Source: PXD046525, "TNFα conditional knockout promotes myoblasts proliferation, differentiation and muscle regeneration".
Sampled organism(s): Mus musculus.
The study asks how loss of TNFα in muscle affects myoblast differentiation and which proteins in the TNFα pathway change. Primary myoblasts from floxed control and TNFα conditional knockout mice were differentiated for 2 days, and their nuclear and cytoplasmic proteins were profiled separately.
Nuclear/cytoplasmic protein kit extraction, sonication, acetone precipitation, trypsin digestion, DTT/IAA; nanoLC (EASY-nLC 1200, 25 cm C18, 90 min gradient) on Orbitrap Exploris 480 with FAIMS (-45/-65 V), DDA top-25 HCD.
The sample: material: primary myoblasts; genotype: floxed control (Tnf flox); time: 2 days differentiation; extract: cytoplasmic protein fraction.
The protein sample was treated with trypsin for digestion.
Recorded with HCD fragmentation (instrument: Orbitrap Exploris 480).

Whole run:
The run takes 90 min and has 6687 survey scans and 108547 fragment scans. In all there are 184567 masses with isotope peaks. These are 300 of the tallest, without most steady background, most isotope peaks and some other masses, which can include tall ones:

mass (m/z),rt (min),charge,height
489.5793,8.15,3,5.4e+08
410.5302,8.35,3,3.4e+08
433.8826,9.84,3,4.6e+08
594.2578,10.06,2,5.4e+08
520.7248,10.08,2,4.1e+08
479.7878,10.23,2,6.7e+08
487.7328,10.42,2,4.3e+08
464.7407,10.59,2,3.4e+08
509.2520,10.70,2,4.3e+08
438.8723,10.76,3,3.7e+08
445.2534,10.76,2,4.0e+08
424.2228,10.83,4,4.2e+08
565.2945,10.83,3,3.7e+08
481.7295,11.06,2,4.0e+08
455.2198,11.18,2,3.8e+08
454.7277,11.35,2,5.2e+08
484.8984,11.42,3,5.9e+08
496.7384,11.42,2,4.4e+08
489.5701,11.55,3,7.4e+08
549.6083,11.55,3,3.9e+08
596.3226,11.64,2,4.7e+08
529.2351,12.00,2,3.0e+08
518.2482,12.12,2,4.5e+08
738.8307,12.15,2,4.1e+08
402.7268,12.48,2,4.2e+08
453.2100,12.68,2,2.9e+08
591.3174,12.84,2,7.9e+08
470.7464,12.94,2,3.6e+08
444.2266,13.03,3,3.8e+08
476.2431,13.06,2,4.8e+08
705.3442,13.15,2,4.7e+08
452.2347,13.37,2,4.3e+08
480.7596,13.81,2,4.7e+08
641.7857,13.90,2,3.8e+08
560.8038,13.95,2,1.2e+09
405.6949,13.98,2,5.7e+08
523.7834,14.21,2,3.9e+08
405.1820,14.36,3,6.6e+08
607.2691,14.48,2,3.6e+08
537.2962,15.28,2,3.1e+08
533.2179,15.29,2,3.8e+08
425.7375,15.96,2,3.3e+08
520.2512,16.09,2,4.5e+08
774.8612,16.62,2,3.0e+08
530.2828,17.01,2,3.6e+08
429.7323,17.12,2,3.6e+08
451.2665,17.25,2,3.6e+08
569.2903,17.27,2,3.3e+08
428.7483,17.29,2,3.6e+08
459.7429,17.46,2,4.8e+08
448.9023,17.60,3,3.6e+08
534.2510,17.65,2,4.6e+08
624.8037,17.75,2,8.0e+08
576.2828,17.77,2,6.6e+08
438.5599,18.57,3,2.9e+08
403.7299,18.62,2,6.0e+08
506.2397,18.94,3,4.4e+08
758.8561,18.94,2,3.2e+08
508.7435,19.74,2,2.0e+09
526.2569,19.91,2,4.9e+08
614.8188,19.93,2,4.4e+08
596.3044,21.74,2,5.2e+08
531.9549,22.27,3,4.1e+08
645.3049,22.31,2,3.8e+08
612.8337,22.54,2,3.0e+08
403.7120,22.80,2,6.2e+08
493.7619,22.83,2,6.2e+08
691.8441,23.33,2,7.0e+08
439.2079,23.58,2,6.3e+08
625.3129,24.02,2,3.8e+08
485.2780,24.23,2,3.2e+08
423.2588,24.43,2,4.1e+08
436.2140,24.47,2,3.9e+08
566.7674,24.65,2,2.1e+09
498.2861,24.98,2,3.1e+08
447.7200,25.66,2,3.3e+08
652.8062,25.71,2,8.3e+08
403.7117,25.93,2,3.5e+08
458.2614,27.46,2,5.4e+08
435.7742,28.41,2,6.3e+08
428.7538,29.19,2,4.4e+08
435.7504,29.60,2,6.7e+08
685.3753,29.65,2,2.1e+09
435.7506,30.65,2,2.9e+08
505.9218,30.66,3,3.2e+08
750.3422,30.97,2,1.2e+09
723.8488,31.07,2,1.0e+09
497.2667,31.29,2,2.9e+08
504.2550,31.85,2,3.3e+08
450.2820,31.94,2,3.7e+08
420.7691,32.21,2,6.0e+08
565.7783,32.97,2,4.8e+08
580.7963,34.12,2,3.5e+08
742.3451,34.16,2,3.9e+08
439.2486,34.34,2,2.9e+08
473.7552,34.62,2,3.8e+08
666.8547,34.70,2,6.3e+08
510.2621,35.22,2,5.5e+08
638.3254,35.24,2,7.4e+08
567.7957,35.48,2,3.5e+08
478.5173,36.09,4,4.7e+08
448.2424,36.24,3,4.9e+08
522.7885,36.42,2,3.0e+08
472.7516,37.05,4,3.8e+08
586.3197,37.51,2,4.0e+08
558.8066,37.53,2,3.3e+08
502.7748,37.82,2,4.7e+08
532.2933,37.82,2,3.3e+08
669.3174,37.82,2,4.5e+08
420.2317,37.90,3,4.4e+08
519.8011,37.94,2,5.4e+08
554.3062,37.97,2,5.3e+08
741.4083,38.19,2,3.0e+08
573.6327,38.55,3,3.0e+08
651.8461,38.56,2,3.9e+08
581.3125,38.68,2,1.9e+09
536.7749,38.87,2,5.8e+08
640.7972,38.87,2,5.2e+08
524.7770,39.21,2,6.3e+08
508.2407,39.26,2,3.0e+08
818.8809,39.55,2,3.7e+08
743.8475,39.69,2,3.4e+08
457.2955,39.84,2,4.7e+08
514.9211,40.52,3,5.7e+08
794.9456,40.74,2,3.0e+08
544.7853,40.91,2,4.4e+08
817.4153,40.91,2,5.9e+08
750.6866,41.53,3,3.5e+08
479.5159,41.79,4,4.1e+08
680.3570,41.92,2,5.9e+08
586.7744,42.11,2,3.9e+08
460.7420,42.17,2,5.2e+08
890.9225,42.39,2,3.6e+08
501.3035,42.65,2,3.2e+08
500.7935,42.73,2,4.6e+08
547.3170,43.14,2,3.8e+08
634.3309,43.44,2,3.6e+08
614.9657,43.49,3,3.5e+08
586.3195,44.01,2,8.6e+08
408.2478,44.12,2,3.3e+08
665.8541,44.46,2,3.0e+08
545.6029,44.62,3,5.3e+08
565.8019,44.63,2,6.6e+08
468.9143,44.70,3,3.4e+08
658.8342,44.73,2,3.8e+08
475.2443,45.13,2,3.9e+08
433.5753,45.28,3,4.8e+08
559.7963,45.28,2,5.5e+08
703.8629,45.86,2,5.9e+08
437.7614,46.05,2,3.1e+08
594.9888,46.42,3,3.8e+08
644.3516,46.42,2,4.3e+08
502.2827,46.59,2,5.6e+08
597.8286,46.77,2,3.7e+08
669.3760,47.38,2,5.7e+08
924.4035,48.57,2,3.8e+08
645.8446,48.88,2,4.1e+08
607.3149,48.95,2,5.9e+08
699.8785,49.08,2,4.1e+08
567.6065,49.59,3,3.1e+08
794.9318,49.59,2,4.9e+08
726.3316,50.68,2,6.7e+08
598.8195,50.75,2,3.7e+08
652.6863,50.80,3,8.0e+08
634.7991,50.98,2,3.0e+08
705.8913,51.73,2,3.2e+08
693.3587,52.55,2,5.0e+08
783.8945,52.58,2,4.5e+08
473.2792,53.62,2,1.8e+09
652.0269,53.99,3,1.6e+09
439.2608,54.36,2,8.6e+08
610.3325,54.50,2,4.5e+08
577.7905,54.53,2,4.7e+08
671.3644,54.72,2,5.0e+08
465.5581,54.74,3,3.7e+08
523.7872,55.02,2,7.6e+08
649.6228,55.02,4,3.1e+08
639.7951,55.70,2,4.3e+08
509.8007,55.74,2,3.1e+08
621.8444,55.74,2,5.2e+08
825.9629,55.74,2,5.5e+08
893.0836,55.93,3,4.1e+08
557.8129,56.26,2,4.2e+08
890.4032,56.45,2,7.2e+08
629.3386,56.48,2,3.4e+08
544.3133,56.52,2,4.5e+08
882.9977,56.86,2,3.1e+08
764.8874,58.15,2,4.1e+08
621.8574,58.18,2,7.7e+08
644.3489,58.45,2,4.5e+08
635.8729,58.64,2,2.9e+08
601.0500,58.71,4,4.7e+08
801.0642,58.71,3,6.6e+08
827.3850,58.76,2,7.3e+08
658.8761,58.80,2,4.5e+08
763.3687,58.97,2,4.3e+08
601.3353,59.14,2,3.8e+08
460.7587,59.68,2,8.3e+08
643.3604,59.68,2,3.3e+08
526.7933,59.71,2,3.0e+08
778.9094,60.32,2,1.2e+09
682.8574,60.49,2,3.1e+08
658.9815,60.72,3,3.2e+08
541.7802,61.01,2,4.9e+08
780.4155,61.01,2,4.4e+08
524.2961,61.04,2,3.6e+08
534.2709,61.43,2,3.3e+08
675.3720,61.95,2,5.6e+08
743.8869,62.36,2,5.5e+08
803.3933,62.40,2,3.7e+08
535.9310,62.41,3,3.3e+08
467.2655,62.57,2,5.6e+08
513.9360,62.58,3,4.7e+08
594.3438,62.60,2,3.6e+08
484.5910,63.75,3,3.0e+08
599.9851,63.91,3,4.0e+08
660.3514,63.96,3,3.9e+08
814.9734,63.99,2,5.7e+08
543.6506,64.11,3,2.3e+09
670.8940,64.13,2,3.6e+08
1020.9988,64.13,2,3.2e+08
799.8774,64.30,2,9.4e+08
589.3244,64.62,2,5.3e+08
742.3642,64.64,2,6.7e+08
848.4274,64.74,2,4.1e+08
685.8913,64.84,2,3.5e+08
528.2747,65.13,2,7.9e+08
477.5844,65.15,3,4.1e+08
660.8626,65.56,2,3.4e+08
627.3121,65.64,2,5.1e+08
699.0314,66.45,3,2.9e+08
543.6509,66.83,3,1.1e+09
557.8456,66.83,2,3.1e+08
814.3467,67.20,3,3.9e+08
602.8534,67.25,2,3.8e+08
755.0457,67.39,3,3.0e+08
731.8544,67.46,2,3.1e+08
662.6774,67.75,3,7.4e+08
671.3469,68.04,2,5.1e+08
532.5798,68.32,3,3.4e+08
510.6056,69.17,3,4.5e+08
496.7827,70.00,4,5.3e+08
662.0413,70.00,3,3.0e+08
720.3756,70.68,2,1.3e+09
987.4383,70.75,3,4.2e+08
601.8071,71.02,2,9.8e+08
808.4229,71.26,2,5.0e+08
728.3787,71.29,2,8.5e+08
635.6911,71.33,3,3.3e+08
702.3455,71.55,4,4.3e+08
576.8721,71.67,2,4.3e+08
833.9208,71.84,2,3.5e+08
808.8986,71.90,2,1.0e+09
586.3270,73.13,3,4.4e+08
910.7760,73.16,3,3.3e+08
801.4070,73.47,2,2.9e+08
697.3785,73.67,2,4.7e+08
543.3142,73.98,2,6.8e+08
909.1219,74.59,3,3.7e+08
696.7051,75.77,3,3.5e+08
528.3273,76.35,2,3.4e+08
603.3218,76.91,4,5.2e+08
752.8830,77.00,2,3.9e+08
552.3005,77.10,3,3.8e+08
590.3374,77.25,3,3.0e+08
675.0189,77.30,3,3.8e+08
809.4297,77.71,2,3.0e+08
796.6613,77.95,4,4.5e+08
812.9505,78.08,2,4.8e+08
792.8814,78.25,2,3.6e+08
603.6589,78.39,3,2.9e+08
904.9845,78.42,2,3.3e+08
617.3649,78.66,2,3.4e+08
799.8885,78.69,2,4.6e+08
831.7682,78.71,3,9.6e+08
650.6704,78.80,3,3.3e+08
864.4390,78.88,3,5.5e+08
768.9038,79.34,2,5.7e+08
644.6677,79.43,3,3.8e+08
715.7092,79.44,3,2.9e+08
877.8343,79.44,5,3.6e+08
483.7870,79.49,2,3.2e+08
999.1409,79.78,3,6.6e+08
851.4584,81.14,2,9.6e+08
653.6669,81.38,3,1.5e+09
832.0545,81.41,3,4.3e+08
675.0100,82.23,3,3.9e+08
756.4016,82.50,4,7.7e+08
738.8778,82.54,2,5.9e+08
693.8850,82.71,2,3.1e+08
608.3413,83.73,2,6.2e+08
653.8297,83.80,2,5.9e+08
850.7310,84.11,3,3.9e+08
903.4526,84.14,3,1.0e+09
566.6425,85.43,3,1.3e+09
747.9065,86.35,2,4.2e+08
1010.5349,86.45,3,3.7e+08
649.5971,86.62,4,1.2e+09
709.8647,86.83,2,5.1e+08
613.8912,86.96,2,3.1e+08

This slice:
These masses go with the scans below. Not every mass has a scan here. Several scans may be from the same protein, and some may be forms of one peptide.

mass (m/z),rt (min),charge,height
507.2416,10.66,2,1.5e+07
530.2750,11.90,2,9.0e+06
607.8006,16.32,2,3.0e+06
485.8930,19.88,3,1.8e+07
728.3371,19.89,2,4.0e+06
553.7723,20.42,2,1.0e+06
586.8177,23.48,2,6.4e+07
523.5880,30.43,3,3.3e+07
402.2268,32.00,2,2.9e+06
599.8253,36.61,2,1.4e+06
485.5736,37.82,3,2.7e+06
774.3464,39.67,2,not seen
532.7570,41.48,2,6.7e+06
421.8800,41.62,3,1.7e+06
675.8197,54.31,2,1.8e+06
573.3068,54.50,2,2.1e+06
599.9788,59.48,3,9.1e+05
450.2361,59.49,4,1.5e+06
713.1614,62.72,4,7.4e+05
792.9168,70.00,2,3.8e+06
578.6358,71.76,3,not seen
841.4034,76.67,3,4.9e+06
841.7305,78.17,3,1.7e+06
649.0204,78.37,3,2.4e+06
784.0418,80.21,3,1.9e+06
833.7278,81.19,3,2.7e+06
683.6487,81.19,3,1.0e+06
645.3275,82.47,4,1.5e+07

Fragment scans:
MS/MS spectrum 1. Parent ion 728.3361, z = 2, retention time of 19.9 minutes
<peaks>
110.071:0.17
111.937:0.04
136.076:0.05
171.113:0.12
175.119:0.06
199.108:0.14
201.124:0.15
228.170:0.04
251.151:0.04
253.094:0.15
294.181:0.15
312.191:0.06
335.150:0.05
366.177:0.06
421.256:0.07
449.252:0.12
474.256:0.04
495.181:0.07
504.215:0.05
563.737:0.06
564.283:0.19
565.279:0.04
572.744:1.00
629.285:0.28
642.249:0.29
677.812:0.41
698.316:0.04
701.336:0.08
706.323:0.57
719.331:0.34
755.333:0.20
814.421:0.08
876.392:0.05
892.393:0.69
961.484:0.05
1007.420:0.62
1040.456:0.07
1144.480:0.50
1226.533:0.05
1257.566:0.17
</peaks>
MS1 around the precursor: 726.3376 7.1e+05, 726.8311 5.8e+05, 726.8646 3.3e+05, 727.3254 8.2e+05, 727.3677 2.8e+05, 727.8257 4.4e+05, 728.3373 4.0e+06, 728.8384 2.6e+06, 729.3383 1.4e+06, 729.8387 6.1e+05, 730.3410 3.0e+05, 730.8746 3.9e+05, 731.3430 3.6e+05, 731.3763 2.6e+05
Hits:
  TPIHDHIFC[+57.0215]C[+57.0215]R (99%)
Protein: Proteasome subunit beta type-6 (Psmb6, Q60692)
Peak annotations: imm H (110.071); a2 (171.113); y1 (175.119); b2 (199.108); IH internal (251.151); HD internal (253.094); b3-H2O (294.181); b3 (312.191); y2 (335.150); IHD internal (366.177); a4 (421.256); b4 (449.252); y3 (495.181); y7^2+ (504.215); y8-H2O^2+ (563.737); b5 (564.283); y8^2+ (572.744); y9^2+ (629.285); y4 (642.249); y10^2+ (677.812); b6 (701.336); prec-H2O^2+ (719.331); y5 (755.333); b7 (814.421); y6 (892.393); b8 (961.484); y7 (1007.420); y8 (1144.480); y9 (1257.566)

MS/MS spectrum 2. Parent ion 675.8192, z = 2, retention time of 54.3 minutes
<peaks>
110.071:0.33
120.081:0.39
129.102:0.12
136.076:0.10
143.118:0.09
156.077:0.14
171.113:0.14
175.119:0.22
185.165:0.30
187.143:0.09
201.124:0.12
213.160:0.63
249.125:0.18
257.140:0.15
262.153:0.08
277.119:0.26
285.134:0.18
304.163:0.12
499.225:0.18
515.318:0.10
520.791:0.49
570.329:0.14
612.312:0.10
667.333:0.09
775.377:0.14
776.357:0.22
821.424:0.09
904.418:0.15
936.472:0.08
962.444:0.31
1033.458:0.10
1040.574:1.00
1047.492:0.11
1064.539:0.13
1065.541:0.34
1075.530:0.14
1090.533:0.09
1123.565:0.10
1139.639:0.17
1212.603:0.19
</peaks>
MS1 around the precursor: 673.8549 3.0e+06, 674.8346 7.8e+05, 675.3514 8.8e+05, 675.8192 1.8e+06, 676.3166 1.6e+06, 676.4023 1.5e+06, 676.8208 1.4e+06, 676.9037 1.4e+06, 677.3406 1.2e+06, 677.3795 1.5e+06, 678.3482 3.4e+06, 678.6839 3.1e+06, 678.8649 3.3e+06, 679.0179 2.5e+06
Hits:
  VAFEEYISNAAH (98%)
Protein: Triple functional domain protein (Trio, Q0KL02)
Peak annotations: imm H (110.071); imm F (120.081); imm Y (136.076); a2 (143.118); y1 (156.077); b2 (171.113); y5 (499.225); y6 (612.312); y7 (775.377); y8 (904.418); y9 (1033.458)

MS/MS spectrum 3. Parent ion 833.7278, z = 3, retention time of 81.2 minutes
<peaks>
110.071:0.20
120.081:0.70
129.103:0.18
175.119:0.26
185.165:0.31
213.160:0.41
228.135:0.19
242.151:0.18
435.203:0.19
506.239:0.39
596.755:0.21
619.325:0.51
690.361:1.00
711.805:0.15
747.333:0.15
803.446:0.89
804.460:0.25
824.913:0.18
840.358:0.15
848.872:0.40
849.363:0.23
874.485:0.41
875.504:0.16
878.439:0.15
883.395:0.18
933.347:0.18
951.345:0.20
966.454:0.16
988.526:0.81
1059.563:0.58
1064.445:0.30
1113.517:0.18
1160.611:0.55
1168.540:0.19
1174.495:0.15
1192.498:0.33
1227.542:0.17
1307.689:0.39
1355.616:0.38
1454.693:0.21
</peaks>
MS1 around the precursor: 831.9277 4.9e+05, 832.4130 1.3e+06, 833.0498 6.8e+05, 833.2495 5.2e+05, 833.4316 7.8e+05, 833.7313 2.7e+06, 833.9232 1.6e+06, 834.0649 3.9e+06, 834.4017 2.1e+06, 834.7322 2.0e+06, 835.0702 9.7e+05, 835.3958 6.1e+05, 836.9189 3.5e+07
Hits:
  EGMTKDEC[+57.0215]LQFTANALALAMER (99%)
Protein: Proteasome subunit beta type-6 (Psmb6, Q60692)
Peak annotations: imm F (120.081); y1 (175.119); LQ internal (242.151); y3 (435.203); y4 (506.239); b10^2+ (596.755); y5 (619.325); y6 (690.361); b12-H2O^2+ (711.805); y7 (803.446); b15-NH3^2+ (840.358); b15^2+ (848.872); y8 (874.485); b8-H2O (933.347); y9 (988.526); y10 (1059.563); b9 (1064.445); y11 (1160.611); b10-H2O (1174.495); b10 (1192.498); y12 (1307.689)

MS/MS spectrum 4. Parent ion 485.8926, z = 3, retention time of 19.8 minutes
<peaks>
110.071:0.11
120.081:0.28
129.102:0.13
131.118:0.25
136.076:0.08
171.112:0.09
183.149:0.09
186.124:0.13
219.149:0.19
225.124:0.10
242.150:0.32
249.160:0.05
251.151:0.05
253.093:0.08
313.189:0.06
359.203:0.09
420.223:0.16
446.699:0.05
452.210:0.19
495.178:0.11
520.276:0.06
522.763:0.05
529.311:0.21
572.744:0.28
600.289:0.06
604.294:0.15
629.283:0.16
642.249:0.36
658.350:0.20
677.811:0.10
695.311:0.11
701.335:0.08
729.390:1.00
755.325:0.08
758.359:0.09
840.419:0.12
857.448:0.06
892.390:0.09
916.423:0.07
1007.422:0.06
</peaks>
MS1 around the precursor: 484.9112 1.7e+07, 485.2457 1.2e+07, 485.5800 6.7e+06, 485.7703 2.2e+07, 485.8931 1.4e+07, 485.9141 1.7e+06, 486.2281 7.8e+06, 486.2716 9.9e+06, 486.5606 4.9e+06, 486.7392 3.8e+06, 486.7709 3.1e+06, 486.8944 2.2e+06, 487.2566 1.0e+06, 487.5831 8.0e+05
Same neutral mass as scan 1, at another charge and at about the same time. Shared peaks include scan 1's y3, y4, y5, y6, y7, y8^2+, y9^2+ and y10^2+.
Hits:
  TPIHDHIFC[+57.0215]C[+57.0215]R (99%)
Protein: Proteasome subunit beta type-6 (Psmb6, Q60692)
Peak annotations: imm H (110.071); imm F (120.081); a2 (171.112); y6^2+ (446.699); y10^3+ (452.210); y3 (495.178); y8^2+ (572.744); PIHDH internal (600.289); y9^2+ (629.283); y4 (642.249); y10^2+ (677.811); b6 (701.335); y5 (755.325); y6 (892.390); y7 (1007.422)

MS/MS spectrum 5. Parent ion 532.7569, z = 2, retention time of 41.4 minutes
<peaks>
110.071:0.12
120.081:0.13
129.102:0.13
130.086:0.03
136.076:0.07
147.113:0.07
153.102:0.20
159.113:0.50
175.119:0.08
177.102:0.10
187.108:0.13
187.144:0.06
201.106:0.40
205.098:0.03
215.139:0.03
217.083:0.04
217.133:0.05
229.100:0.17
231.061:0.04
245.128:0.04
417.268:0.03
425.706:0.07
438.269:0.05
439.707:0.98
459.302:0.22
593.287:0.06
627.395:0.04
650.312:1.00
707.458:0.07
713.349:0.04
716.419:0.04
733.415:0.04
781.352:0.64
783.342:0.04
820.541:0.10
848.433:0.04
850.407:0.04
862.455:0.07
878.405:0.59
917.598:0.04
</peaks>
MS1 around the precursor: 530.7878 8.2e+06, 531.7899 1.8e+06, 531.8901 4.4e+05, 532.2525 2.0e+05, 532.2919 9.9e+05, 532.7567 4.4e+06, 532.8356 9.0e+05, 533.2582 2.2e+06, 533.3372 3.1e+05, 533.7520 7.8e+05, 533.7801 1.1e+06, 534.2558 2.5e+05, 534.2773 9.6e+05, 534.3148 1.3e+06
Hits:
  SVPMGGMMVR (99%)
Protein: Proteasome subunit beta type-6 (Psmb6, Q60692)
Peak annotations: a2 (159.113); y1 (175.119); b2 (187.108); PM-CO internal (201.106); PM internal (229.100); y8^2+ (439.707); y5 (593.287); y6 (650.312); y7 (781.352); y8 (878.405)

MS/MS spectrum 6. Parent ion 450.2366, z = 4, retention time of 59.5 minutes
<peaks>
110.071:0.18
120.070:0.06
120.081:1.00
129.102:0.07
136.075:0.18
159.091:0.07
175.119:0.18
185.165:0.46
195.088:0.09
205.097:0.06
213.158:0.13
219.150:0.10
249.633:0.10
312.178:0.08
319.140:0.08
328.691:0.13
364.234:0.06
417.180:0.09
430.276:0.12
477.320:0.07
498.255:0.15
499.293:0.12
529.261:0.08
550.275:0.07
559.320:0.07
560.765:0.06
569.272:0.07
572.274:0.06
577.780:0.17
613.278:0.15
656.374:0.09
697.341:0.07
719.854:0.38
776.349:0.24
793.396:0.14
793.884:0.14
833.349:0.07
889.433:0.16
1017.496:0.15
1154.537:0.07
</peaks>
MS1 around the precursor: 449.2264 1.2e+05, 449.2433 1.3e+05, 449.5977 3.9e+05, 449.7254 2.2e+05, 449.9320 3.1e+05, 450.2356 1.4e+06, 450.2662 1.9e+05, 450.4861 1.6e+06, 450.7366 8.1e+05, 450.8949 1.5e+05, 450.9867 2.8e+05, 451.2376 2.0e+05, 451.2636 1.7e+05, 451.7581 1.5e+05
Hits:
  IVFGNIHQIYDWHR (99%)
Protein: Triple functional domain protein (Trio, Q0KL02)
Peak annotations: imm H (110.071); imm F (120.081); imm Y (136.075); imm W (159.091); y1 (175.119); a2 (185.165); y4^3+ (205.097); b2 (213.158); y3^2+ (249.633); y2 (312.178); FGN internal (319.140); y3 (498.255); y12^3+ (529.261); y8-NH3^2+ (569.272); y8^2+ (577.780); y4 (613.278); y11^2+ (719.854); y5 (776.349); y12^2+ (793.396); y6 (889.433); y7 (1017.496); y8 (1154.537)
Probably co-isolated: HLLLVDPEGVVR, 3+, precursor 449.60. Ions: b3 (364.234); y4 (430.276); b4 (477.320); y5 (559.320); y6 (656.374)

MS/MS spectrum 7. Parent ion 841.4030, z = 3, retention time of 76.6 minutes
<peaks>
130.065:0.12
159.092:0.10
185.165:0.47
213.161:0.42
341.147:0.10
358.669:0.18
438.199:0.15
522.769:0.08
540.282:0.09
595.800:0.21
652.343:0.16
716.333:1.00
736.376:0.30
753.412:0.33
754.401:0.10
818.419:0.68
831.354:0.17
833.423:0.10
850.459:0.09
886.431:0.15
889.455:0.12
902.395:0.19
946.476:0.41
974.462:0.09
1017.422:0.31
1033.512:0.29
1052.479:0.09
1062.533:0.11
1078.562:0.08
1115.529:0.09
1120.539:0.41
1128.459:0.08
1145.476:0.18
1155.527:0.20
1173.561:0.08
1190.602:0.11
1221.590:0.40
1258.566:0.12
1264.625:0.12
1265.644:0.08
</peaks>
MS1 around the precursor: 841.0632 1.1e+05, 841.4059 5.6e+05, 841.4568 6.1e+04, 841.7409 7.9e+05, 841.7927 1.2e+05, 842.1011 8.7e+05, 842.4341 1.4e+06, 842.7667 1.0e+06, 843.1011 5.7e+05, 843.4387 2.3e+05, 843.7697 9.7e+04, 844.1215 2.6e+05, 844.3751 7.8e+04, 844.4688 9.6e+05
Hits:
  VLLSNPHMWWLQDADPENNSR (90%)
Protein: NEDD8 ultimate buster 1 (Nub1, P54729)
Peak annotations: imm W (159.092); a2 (185.165); b2 (213.161); PEN internal (341.147); y6^2+ (358.669); y6 (716.333); y7 (831.354); y8 (902.395); y9 (1017.422); b9 (1078.562); y10-NH3 (1128.459); y10 (1145.476); y19^2+ (1155.527); y11 (1258.566); b10 (1264.625)
Probably co-isolated: QLLHNFPPDQLTSSGAPFWSGPK, 3+, precursor 842.09. Ions: y7 (818.419); b7 (850.459); y8 (889.455); y9 (946.476); y10 (1033.512); b9 (1062.533); y11 (1120.539); b10 (1190.602); y12 (1221.590)

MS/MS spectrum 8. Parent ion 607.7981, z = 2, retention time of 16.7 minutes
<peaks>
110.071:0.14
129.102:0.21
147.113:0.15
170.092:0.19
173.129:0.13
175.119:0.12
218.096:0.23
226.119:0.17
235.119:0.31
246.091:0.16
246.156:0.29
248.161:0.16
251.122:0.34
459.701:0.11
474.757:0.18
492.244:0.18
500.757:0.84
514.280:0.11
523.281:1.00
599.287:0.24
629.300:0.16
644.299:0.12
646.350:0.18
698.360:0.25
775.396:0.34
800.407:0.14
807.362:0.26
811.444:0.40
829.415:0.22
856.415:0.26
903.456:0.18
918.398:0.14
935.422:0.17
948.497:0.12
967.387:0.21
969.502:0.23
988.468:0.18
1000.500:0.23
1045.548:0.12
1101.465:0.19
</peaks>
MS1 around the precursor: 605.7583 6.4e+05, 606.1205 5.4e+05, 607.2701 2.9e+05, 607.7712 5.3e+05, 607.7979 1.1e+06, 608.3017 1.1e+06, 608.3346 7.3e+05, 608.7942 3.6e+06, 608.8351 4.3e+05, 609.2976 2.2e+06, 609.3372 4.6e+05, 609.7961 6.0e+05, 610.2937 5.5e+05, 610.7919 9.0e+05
Hits:
  NMIDEHSQLK (90%)
Protein: Triple functional domain protein (Trio, Q0KL02)
Peak annotations: imm H (110.071); y1-H2O (129.102); y1 (147.113); a2 (218.096); b2 (246.091); prec-NH3^2+ (599.287); y7 (856.415); y8 (969.502)
Probably co-isolated: GIPHLVTHDAR, 2+, precursor 608.33. Ions: y1 (175.119); y2 (246.156); y6 (698.360); y7 (811.444); y8 (948.497); y9 (1045.548)

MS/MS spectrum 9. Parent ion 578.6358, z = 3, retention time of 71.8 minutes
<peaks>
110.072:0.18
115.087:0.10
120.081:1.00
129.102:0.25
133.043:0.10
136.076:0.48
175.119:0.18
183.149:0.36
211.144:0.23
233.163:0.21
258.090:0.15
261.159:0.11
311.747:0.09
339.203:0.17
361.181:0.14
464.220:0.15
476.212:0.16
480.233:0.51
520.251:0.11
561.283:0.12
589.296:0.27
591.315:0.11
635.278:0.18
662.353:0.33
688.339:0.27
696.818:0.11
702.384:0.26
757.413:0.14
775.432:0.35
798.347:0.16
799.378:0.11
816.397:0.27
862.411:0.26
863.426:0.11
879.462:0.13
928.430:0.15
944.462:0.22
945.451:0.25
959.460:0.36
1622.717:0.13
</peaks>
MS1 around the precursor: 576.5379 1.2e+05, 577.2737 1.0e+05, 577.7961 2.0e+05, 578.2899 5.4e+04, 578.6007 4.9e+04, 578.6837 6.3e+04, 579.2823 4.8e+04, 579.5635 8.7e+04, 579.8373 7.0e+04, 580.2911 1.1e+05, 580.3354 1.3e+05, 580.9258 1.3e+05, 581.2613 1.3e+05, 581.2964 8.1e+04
Hits:
  KEYGIALPC[+57.0215]LLDADR (99%)
Protein: NEDD8 ultimate buster 1 (Nub1, P54729)
Peak annotations: imm C(cam) (133.043); imm Y (136.076); y1 (175.119); y3 (361.181); y4 (476.212); y8^2+ (480.233); y5 (589.296); b5 (591.315); b6 (662.353); y6 (702.384); b7-H2O (757.413); b7 (775.432); y7 (862.411); y8 (959.460)

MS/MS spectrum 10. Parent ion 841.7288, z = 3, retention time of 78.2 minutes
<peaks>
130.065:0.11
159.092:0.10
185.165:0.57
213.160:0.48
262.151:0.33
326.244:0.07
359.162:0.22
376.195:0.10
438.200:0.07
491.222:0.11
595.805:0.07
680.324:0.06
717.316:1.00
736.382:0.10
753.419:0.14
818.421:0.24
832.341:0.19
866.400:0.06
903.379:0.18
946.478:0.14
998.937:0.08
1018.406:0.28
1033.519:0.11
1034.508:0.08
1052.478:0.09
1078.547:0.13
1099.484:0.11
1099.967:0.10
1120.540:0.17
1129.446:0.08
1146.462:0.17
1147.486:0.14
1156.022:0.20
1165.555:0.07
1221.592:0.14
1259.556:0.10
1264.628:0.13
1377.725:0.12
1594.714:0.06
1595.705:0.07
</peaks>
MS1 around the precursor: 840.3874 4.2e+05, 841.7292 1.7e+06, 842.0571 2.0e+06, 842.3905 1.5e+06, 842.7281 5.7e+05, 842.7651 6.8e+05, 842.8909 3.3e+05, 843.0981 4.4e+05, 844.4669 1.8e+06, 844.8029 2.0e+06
Against scan 7, the neutral mass is about 0.98 Da heavier. The peaks in common include that scan's b2, b9 and b10. Moved by the same mass, divided by the ion's charge: that scan's y6 to 717.316, y6^2+ to 359.162, y7 to 832.341, y8 to 903.379, y9 to 1018.406.
Hits:
  VLLSNPHMWWLQDADPEN[+0.9840]NSR (85%)
  VLLSNPHMWWLQDADPENN[+0.9840]SR (10%)
Protein: NEDD8 ultimate buster 1 (Nub1, P54729)
Peak annotations, taking the likeliest candidate: imm W (159.092); a2 (185.165); b2 (213.160); y2 (262.151); b3 (326.244); y6^2+ (359.162); y3 (376.195); y4 (491.222); y6 (717.316); y7 (832.341); y8 (903.379); y16^2+ (998.937); y9 (1018.406); b9 (1078.547); y18^2+ (1099.484); y10-NH3 (1129.446); y10 (1146.462); y19-NH3^2+ (1147.486); y19^2+ (1156.022); y11 (1259.556); b10 (1264.628); b11 (1377.725)

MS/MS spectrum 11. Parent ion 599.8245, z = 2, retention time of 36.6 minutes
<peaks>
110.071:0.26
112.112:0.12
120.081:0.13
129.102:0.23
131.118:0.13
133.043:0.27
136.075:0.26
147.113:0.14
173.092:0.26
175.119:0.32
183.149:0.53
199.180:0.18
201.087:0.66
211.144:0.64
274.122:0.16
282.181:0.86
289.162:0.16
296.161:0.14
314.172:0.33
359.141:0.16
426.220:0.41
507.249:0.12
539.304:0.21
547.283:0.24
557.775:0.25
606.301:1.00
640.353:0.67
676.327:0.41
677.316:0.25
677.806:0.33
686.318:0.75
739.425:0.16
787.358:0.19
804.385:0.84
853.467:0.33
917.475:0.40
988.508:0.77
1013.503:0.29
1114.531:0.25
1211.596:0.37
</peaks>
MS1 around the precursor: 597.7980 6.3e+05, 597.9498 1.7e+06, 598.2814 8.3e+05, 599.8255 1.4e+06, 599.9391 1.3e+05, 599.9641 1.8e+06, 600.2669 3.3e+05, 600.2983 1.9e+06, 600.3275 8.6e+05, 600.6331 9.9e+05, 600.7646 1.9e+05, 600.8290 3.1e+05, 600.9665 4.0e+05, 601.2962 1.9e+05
Hits:
  [+26.0157]-LAAIQESGVER (80%)
  anything else (20%)
Protein: Proteasome subunit beta type-6 (Psmb6, Q60692), if the peptide is right
Peak annotations: a1 (112.112); y1 (175.119); a2 (183.149); b2 (211.144); b3 (282.181); y5 (547.283); y6 (676.327); y7-NH3 (787.358); y7 (804.385); y8 (917.475); y9 (988.508)

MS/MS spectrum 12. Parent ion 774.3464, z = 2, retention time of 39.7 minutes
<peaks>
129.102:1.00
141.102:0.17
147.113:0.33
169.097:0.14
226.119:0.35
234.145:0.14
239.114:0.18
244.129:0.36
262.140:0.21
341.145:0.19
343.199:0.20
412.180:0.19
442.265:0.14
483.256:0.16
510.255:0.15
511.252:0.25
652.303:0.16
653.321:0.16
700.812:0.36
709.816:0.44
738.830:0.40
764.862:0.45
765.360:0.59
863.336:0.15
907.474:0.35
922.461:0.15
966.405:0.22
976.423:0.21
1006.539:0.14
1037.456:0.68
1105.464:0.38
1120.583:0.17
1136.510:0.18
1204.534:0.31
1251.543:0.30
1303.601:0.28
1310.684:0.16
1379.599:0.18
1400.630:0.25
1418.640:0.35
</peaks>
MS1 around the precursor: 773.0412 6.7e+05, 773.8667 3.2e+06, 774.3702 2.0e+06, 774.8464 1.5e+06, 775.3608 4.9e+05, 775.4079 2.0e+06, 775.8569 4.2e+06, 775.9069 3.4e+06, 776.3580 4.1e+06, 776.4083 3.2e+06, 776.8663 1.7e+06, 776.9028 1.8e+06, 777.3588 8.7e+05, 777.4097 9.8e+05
Hits:
  APQDVAMEDLEDKS (99%)
Protein: Uncharacterized protein C11orf98 homolog (Q9D937)
Peak annotations: a2 (141.102); b2 (169.097); y2 (234.145); PQD internal (341.145); b4 (412.180); a5 (483.256); b5 (511.252); y13^2+ (738.830); y8 (966.405); y9 (1037.456); y10 (1136.510); y11 (1251.543); y12 (1379.599)

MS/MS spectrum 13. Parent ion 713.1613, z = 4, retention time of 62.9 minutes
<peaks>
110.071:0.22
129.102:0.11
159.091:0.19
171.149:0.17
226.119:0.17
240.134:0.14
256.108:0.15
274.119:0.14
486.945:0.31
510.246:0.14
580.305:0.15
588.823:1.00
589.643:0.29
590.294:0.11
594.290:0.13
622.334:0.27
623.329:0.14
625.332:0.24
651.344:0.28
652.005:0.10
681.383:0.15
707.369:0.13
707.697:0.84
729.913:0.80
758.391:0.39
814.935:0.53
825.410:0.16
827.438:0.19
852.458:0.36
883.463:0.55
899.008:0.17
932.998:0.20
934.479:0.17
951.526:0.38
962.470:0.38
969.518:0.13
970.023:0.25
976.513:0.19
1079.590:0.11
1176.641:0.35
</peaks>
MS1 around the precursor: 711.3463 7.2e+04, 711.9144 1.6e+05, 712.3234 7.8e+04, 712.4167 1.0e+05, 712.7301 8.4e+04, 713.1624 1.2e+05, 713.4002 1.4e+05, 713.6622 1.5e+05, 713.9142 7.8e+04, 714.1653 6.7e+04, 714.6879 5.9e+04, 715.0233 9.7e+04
Hits:
  LLPPPAAGPPAAPAAVPPAAVPARPTAPASR (60%)
  anything else (40%)
Protein: Serine/threonine-protein kinase SIK3 (Sik3, Q6P4S6), if the peptide is right
Peak annotations: AGP internal (226.119); PAA internal (240.134); y15^3+ (486.945); y12-NH3^2+ (588.823); y14^2+ (681.383); y15^2+ (729.913); y19^2+ (899.008); y12-NH3 (1176.641)
Probably co-isolated: WSVHIAMHPQVNIYSVTR, 3+, precursor 713.37. Ions: b2 (274.119); b4 (510.246); b5 (623.329); y5 (625.332); b7 (825.410); y7 (852.458); y8 (951.526); b8 (962.470); y9 (1079.590)

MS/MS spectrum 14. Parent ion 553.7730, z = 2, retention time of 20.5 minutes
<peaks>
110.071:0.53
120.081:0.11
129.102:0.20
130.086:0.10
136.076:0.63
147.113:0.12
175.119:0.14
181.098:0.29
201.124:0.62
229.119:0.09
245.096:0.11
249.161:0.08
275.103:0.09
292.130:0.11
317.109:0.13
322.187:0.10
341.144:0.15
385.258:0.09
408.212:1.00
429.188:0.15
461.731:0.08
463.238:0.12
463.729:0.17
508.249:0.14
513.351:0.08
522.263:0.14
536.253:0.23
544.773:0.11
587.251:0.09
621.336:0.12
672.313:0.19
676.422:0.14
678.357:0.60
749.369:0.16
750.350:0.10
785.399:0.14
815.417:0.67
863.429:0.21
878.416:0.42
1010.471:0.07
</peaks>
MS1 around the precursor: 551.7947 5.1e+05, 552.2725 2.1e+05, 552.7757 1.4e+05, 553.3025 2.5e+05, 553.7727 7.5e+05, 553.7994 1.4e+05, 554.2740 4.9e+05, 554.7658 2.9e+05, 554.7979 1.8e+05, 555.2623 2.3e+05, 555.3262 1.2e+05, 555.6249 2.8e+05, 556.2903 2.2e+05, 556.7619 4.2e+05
Hits:
  YQHGLEFGR (99%)
Protein: N-alpha-acetyltransferase 25, NatB auxiliary subunit (Naa25, Q8BWZ3)
Peak annotations: imm H (110.071); imm F (120.081); imm Y (136.076); y1 (175.119); b2-NH3 (275.103); b2 (292.130); y7^2+ (408.212); b3 (429.188); y8-H2O^2+ (463.238); y8-NH3^2+ (463.729); y4 (508.249); prec-H2O^2+ (544.773); y5 (621.336); y6 (678.357); y7 (815.417)

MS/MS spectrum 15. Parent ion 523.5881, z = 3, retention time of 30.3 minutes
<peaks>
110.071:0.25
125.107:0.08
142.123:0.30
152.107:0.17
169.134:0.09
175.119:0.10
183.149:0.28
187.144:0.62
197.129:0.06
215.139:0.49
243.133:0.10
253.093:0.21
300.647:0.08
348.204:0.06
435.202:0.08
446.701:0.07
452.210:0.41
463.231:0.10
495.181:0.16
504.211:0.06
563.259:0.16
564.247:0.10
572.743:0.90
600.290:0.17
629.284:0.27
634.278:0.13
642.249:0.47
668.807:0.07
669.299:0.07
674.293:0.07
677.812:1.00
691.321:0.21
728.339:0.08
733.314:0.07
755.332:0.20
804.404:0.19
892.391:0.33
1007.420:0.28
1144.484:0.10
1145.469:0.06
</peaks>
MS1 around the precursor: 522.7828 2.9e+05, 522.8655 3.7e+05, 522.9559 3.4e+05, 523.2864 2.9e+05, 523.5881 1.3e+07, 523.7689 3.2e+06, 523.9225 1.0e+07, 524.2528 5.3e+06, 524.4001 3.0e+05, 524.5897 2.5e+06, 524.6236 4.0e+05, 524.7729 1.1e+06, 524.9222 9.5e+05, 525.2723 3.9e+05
Against scan 1, this peptide measures about 113.08 Da heavier. Recurring here: that scan's y5, y6, y7, y7^2+, y8, y8^2+, y9^2+ and y10^2+.
Hits:
  LTPIHDHIFC[+57.0215]C[+57.0215]R (99%)
Protein: Proteasome subunit beta type-6 (Psmb6, Q60692)
Peak annotations: imm H (110.071); y1 (175.119); a2 (187.144); b2-H2O (197.129); b2 (215.139); HD internal (253.093); PIH internal (348.204); y6^2+ (446.701); y10^3+ (452.210); PIHD internal (463.231); y3 (495.181); y7^2+ (504.211); y8^2+ (572.743); PIHDH internal (600.290); y9^2+ (629.284); y4 (642.249); y10-H2O^2+ (668.807); y10-NH3^2+ (669.299); y10^2+ (677.812); y11^2+ (728.339); y5 (755.332); y6 (892.391); y7 (1007.420); y8 (1144.484)

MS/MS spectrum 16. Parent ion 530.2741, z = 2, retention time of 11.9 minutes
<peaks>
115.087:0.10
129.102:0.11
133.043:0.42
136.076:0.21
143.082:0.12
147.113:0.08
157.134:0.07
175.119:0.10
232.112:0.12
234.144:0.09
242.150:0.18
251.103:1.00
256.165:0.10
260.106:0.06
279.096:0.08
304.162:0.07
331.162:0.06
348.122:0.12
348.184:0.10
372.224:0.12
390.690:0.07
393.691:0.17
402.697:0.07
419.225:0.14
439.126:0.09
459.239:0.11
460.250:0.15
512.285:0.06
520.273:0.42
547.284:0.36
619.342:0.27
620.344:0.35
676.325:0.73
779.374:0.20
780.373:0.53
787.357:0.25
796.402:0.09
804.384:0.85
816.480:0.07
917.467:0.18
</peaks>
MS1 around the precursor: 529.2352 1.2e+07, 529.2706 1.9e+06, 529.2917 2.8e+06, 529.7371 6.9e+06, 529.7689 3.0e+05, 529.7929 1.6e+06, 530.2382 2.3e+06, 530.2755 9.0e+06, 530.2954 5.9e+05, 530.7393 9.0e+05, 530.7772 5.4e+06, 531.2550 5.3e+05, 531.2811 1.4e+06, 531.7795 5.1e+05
Hits:
  AAIQESGVER (99%)
Protein: Proteasome subunit beta type-6 (Psmb6, Q60692)
Peak annotations: a2 (115.087); b2 (143.082); y1 (175.119); b3 (256.165); y2 (304.162); y7-H2O^2+ (393.691); y7^2+ (402.697); y8^2+ (459.239); y4 (460.250); y5 (547.284); y6 (676.325); y7-NH3 (787.357); y7 (804.384); y8 (917.467)

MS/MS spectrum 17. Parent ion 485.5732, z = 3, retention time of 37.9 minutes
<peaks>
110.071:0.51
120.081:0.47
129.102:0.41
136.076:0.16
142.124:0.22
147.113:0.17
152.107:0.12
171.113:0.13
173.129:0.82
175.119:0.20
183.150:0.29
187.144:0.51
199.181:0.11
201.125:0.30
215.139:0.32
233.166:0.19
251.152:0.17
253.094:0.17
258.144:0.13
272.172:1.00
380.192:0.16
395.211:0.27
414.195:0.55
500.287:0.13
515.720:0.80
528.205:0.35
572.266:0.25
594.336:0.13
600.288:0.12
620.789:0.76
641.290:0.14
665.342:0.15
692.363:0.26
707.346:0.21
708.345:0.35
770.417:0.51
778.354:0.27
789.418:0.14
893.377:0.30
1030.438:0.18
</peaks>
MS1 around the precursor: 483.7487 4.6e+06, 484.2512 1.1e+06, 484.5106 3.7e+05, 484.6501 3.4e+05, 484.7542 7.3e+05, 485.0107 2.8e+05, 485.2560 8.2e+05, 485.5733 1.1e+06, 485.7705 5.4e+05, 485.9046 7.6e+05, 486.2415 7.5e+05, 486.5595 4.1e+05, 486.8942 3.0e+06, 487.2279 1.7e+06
Against scan 15, the neutral mass is about 114.04 Da lighter. The peaks in common include scan 15's b2 and y1. Moved by the same mass: that scan's y4 to 528.205, y5 to 641.290, y6 to 778.354, y7 to 893.377, y8 to 1030.438.
Hits:
  LTPIHDHIFCCR (99%)
Protein: Proteasome subunit beta type-6 (Psmb6, Q60692)
Peak annotations: imm H (110.071); imm F (120.081); y1 (175.119); a2 (187.144); b2 (215.139); IH internal (251.152); HD internal (253.094); y10^3+ (414.195); y8^2+ (515.720); y4 (528.205); y9^2+ (572.266); PIHDH internal (600.288); y10^2+ (620.789); y5 (641.290); y6 (778.354); y7 (893.377); y8 (1030.438)

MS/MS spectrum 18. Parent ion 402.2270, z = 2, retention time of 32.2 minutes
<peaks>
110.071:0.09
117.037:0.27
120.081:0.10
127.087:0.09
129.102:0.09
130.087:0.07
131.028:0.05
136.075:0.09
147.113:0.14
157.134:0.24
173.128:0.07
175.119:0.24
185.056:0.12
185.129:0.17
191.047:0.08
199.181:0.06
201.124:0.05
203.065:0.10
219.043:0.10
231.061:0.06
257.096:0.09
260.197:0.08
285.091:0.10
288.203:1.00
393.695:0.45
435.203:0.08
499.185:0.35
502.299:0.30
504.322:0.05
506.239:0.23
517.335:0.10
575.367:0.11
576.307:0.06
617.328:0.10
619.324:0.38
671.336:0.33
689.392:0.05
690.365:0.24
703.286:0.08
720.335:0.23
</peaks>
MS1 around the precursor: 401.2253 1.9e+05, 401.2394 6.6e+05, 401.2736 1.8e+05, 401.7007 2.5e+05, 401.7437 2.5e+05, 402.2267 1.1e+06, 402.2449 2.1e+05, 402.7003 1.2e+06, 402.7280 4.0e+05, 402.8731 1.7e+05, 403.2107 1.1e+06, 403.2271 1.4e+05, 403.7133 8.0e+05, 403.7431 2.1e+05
Compared with scan 3, the neutral mass is about 1695.72 Da lighter. The peaks in common include scan 3's y1, y3, y4, y5 and y6.
Hits:
  LALAMER (95%)
Protein: Proteasome subunit beta type-6 (Psmb6, Q60692)
Peak annotations: a2 (157.134); y1 (175.119); b2 (185.129); y3 (435.203); y4 (506.239); y5 (619.324); y6 (690.365)

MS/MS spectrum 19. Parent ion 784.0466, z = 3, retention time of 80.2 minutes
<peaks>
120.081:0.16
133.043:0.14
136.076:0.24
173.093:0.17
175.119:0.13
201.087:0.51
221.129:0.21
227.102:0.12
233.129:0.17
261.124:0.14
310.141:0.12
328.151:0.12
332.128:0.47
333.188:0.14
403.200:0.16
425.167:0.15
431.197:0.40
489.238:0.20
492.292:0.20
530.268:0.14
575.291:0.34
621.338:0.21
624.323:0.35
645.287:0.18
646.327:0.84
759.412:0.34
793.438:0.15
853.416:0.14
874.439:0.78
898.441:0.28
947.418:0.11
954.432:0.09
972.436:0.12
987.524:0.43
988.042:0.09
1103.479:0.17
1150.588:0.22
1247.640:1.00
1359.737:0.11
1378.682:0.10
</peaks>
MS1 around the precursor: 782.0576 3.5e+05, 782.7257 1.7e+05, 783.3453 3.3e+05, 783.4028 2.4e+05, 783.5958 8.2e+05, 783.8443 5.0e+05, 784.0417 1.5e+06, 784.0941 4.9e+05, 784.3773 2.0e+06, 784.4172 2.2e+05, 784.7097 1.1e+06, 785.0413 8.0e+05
Hits:
  AEMVVDPETMPYLDIANQTGR (90%)
Protein: NEDD8 ultimate buster 1 (Nub1, P54729)
Peak annotations: imm Y (136.076); a2 (173.093); y1 (175.119); b2 (201.087); PE internal (227.102); PY-CO internal (233.129); PY internal (261.124); PET-H2O internal (310.141); PET internal (328.151); b3 (332.128); y3 (333.188); a4 (403.200); b4 (431.197); PYLD internal (489.238); b5 (530.268); y5 (575.291); y11^2+ (624.323); b6 (645.287); y6 (646.327); y7 (759.412); y15^2+ (853.416); y8 (874.439); b9-H2O (954.432); b9 (972.436); y9 (987.524); b10 (1103.479); y10 (1150.588); y11 (1247.640); y12 (1378.682)

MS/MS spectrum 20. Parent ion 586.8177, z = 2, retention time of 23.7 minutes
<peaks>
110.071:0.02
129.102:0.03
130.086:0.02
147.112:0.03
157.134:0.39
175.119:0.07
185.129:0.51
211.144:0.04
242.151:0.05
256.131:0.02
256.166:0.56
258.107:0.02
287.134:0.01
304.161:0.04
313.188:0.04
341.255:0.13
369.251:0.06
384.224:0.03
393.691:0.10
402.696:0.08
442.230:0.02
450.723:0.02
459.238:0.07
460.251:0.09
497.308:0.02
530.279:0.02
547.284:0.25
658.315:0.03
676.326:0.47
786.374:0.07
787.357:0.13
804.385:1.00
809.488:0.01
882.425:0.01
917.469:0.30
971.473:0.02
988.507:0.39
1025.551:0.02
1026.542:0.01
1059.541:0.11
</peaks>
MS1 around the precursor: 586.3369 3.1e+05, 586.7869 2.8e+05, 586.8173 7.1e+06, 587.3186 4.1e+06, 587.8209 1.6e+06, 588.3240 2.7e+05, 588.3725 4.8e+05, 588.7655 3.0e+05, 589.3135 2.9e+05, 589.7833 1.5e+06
Relative to scan 16, the neutral mass is about 113.09 Da heavier. The peaks in common include that scan's y2, y4, y5, y6, y7, y7^2+, y8 and y8^2+. Shifted by that mass: that scan's b2 to 256.166 (b3 here), b3 to 369.251 (b4 here).
Hits:
  LAAIQESGVER (99%)
Protein: Proteasome subunit beta type-6 (Psmb6, Q60692)
Peak annotations: a2 (157.134); y1 (175.119); b2 (185.129); IQ internal (242.151); b3 (256.166); QE internal (258.107); y2-NH3 (287.134); y2 (304.161); AIQ internal (313.188); a4 (341.255); b4 (369.251); AAIQ internal (384.224); y7-H2O^2+ (393.691); y7^2+ (402.696); AIQE internal (442.230); y8-NH3^2+ (450.723); y8^2+ (459.238); y4 (460.251); b5 (497.308); y10^2+ (530.279); y5 (547.284); y6-H2O (658.315); y6 (676.326); y7-H2O (786.374); y7-NH3 (787.357); y7 (804.385); y8 (917.469); y9-NH3 (971.473); y9 (988.507); y10 (1059.541)

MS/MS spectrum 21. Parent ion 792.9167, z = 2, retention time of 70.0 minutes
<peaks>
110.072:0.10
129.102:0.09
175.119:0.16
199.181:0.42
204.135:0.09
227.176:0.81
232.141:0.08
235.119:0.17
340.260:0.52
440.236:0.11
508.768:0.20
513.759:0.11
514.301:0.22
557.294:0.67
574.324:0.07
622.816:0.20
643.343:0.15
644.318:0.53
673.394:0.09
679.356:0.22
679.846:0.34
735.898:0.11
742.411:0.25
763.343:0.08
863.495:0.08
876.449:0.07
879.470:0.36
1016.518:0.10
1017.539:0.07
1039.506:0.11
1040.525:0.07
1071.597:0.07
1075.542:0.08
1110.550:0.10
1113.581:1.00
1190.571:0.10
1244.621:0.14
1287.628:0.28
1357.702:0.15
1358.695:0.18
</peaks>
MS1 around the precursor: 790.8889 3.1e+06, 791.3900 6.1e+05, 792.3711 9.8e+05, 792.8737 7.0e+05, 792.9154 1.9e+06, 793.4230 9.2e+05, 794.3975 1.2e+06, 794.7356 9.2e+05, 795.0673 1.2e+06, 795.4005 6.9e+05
Hits:
  LLAPDC[+57.0215]EIVQELGK (99%)
Protein: Exosome complex component RRP40 (Exosc3, Q7TQK4)
Peak annotations: y1-H2O (129.102); a2 (199.181); y2 (204.135); b2 (227.176); y5-NH3 (557.294); y5 (574.324); y11^2+ (644.318); y6 (673.394); y12^2+ (679.846); y9 (1075.542); y10 (1190.571); y11 (1287.628)

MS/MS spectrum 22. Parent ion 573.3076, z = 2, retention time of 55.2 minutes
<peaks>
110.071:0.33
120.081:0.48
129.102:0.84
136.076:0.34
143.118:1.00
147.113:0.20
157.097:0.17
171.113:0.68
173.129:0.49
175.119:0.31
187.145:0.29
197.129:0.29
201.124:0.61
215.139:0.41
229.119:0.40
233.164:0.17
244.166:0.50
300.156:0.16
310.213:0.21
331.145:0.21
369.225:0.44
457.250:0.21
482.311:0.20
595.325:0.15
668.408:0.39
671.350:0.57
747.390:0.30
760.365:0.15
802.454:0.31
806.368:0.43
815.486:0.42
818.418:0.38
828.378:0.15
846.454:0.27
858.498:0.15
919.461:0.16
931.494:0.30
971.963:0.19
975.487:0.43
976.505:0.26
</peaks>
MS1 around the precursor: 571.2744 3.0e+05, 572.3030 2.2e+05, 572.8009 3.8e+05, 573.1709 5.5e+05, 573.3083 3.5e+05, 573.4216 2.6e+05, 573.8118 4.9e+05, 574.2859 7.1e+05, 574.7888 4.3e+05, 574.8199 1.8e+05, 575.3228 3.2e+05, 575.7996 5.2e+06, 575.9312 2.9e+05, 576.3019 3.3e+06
Hits:
  AVEVMC[+57.0215]IVPK (98%)
Protein: Triple functional domain protein (Trio, Q0KL02)
Peak annotations: y1-H2O (129.102); a2 (143.118); y1 (147.113); b2 (171.113); y2 (244.166); b3 (300.156); IVP internal (310.213); y6 (747.390); y7 (846.454)

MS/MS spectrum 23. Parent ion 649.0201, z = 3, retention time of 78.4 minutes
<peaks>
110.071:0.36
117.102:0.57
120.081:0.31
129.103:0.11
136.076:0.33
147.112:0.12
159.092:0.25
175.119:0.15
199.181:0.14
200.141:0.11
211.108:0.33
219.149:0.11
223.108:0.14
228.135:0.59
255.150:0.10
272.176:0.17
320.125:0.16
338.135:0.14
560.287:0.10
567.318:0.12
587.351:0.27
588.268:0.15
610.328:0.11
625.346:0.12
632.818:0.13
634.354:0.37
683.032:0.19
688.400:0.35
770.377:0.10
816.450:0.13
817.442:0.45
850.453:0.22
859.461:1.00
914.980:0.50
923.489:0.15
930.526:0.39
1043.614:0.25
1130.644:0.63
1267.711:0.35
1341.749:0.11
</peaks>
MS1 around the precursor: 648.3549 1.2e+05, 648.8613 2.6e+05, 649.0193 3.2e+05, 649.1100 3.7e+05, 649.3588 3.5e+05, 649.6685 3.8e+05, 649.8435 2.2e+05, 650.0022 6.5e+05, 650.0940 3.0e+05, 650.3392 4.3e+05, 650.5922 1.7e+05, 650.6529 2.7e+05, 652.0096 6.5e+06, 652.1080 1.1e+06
Hits:
  VQSSYLHSLLETGELLR (99%)
Protein: N-alpha-acetyltransferase 25, NatB auxiliary subunit (Naa25, Q8BWZ3)
Peak annotations: imm H (110.071); imm Y (136.076); y1 (175.119); a2 (200.141); b2-NH3 (211.108); b2 (228.135); SSY-H2O internal (320.125); SSY internal (338.135); y5 (587.351); y11-H2O^2+ (625.346); y11^2+ (634.354); y6 (688.400); y7 (817.442); y15-H2O^2+ (850.453); y15^2+ (859.461); y16-NH3^2+ (914.980); y16^2+ (923.489); y8 (930.526); y9 (1043.614); y10 (1130.644); y11 (1267.711)

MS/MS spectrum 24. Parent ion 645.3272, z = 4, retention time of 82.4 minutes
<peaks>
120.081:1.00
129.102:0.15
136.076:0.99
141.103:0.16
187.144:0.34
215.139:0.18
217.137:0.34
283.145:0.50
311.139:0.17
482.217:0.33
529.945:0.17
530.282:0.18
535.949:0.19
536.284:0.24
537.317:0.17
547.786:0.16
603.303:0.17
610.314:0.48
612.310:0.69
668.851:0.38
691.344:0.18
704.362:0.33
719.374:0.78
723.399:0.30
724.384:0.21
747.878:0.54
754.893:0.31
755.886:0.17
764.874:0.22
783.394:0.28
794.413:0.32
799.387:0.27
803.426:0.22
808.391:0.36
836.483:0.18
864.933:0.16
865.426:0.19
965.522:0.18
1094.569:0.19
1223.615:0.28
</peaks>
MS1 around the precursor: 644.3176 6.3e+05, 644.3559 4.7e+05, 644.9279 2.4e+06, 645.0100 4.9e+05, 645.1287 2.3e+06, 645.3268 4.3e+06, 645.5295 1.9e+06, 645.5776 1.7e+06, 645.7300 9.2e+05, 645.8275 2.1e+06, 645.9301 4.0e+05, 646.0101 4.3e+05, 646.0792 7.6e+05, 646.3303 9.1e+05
Hits:
  MIYLVTEYASGGEIFDHLVAHGR (60%)
  anything else (40%)
Protein: Serine/threonine-protein kinase SIK3 (Sik3, Q6P4S6), if the peptide is right
Peak annotations: imm F (120.081); imm Y (136.076); a2 (217.137); y13^2+ (704.362); y14^2+ (747.878); y15^2+ (783.394); y16^2+ (864.933)

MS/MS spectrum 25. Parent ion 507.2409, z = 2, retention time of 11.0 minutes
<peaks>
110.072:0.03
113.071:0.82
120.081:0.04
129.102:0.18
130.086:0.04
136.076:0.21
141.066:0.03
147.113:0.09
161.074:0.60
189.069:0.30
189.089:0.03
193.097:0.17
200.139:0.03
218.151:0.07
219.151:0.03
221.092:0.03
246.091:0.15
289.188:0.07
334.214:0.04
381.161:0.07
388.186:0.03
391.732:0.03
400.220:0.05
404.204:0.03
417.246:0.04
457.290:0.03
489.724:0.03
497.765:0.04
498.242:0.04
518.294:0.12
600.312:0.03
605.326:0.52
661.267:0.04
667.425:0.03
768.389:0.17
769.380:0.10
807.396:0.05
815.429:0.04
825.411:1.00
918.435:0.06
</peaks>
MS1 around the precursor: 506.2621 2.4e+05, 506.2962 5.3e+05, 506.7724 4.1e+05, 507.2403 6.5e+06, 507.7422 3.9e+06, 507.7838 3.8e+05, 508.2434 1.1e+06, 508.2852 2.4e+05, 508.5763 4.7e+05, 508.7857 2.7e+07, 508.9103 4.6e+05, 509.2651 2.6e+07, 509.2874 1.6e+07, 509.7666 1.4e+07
Hits:
  GMGYSTQAAK (99%)
Protein: NEDD8 ultimate buster 1 (Nub1, P54729)
Peak annotations: y1-H2O (129.102); y1-NH3 (130.086); imm Y (136.076); y1 (147.113); a2 (161.074); b2 (189.069); ST internal (189.089); GY-CO internal (193.097); y2-H2O (200.139); y2 (218.151); GY internal (221.092); b3 (246.091); y3 (289.188); STQA internal (388.186); y4-NH3 (400.220); y8-H2O^2+ (404.204); y4 (417.246); y5 (518.294); y6 (605.326); y7 (768.389); y8-H2O (807.396); y8 (825.411)

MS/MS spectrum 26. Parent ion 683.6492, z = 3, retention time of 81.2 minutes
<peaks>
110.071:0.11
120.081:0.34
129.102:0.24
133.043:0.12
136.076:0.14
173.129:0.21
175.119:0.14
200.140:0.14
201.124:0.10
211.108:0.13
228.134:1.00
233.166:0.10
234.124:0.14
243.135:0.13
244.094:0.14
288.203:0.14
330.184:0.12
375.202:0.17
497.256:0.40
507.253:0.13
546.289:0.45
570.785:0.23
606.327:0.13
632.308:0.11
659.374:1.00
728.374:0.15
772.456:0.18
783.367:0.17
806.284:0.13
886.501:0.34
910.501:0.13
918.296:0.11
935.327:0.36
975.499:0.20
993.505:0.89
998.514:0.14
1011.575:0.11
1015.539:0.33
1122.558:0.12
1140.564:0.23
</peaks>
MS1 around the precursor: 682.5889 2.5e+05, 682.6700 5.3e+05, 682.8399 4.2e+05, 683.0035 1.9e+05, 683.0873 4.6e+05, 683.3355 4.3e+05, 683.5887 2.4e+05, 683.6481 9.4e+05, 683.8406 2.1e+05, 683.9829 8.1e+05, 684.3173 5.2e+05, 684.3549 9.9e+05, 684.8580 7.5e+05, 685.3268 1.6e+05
Hits:
  LEC[+57.0215]C[+57.0215]ENEVENIIEEIR (99%)
Protein: NEDD8 ultimate buster 1 (Nub1, P54729)
Peak annotations: imm C(cam) (133.043); y1 (175.119); b2 (243.135); y2 (288.203); y5^2+ (330.184); y4 (546.289); y5 (659.374); y6 (772.456); b6 (806.284); y7 (886.501); b7-NH3 (918.296); b7 (935.327); y8-NH3 (998.514); y8 (1015.539)

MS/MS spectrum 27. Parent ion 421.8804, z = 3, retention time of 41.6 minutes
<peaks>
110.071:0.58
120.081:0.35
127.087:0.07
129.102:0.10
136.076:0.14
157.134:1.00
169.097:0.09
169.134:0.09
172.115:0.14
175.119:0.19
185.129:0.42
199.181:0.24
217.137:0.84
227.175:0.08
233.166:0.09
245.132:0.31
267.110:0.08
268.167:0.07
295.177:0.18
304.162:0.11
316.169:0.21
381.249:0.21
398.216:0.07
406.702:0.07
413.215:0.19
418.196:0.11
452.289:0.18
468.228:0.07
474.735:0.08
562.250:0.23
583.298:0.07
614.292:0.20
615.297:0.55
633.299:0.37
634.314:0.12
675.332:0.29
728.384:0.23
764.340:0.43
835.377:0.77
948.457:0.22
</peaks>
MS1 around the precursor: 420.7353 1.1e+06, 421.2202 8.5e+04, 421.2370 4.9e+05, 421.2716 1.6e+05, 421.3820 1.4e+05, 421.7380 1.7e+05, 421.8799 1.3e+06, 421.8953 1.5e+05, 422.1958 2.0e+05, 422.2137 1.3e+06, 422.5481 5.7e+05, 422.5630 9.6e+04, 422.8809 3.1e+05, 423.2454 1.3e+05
Hits:
  ALMLAMGYHEK (99%)
Protein: NEDD8 ultimate buster 1 (Nub1, P54729)
Peak annotations: imm H (110.071); y1-H2O (129.102); imm Y (136.076); a2 (157.134); b2 (185.129); LM-CO internal (217.137); LM internal (245.132); HE internal (267.110); b3 (316.169); y3 (413.215); y7^2+ (418.196); y8^2+ (474.735); y5 (633.299); y6 (764.340); y7 (835.377); y8 (948.457)

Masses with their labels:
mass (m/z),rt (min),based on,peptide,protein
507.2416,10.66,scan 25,GMGYSTQAAK,Nub1
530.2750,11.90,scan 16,AAIQESGVER,Psmb6
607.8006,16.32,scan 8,NMIDEHSQLK,Trio
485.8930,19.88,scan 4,TPIHDHIFC[+57.0215]C[+57.0215]R,Psmb6
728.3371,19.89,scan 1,TPIHDHIFC[+57.0215]C[+57.0215]R,Psmb6
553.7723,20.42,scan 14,YQHGLEFGR,Naa25
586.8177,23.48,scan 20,LAAIQESGVER,Psmb6
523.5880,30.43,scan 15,LTPIHDHIFC[+57.0215]C[+57.0215]R,Psmb6
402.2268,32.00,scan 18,LALAMER,Psmb6
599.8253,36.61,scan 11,[+26.0157]-LAAIQESGVER (uncertain),"Psmb6, if the peptide is right"
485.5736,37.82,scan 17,LTPIHDHIFCCR,Psmb6
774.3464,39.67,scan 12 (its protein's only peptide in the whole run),APQDVAMEDLEDKS,Uncharacterized protein C11orf98 homolog (Q9D937) (rests on one peptide)
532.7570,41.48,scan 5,SVPMGGMMVR,Psmb6
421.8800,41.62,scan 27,ALMLAMGYHEK,Nub1
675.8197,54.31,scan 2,VAFEEYISNAAH,Trio
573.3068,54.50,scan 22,AVEVMC[+57.0215]IVPK,Trio
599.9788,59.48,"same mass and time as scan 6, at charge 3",IVFGNIHQIYDWHR,Trio
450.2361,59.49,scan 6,IVFGNIHQIYDWHR,Trio
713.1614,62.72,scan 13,LLPPPAAGPPAAPAAVPPAAVPARPTAPASR (uncertain),"Sik3, if the peptide is right"
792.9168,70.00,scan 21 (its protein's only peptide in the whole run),LLAPDC[+57.0215]EIVQELGK,Exosc3 (rests on one peptide)
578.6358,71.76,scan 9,KEYGIALPC[+57.0215]LLDADR,Nub1
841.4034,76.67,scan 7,VLLSNPHMWWLQDADPENNSR,Nub1
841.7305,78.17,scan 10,VLLSNPHMWWLQDADPEN[+0.9840]NSR (site uncertain),Nub1
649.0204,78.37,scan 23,VQSSYLHSLLETGELLR,Naa25
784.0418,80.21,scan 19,AEMVVDPETMPYLDIANQTGR,Nub1
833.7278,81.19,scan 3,EGMTKDEC[+57.0215]LQFTANALALAMER,Psmb6
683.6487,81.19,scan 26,LEC[+57.0215]C[+57.0215]ENEVENIIEEIR,Nub1
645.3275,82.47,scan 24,MIYLVTEYASGGEIFDHLVAHGR (uncertain),"Sik3, if the peptide is right"

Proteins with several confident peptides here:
- Scans 1, 3, 4, 5, 15, 16, 17, 18 and 20: 7 peptides of Proteasome subunit beta type-6 (Psmb6, Q60692). These scans cover residues 67-78, 146-155, 178-199 and 209-219 of its 238 residues. Scan 11 may belong here too.
- Scans 2, 6, 8 and 22: 4 peptides of Triple functional domain protein (Trio, Q0KL02). These scans cover residues 218-229, 255-264, 2014-2027 and 2131-2140 of its 3102 residues.
- Scans 7, 9, 10, 19, 25, 26 and 27: 6 peptides of NEDD8 ultimate buster 1 (Nub1, P54729). These scans cover residues 49-64, 201-221, 232-242, 250-264, 440-449 and 465-485 of its 614 residues.
- Scans 14 and 23: 2 peptides of N-alpha-acetyltransferase 25, NatB auxiliary subunit (Naa25, Q8BWZ3). These scans cover residues 446-454 and 945-961 of its 972 residues.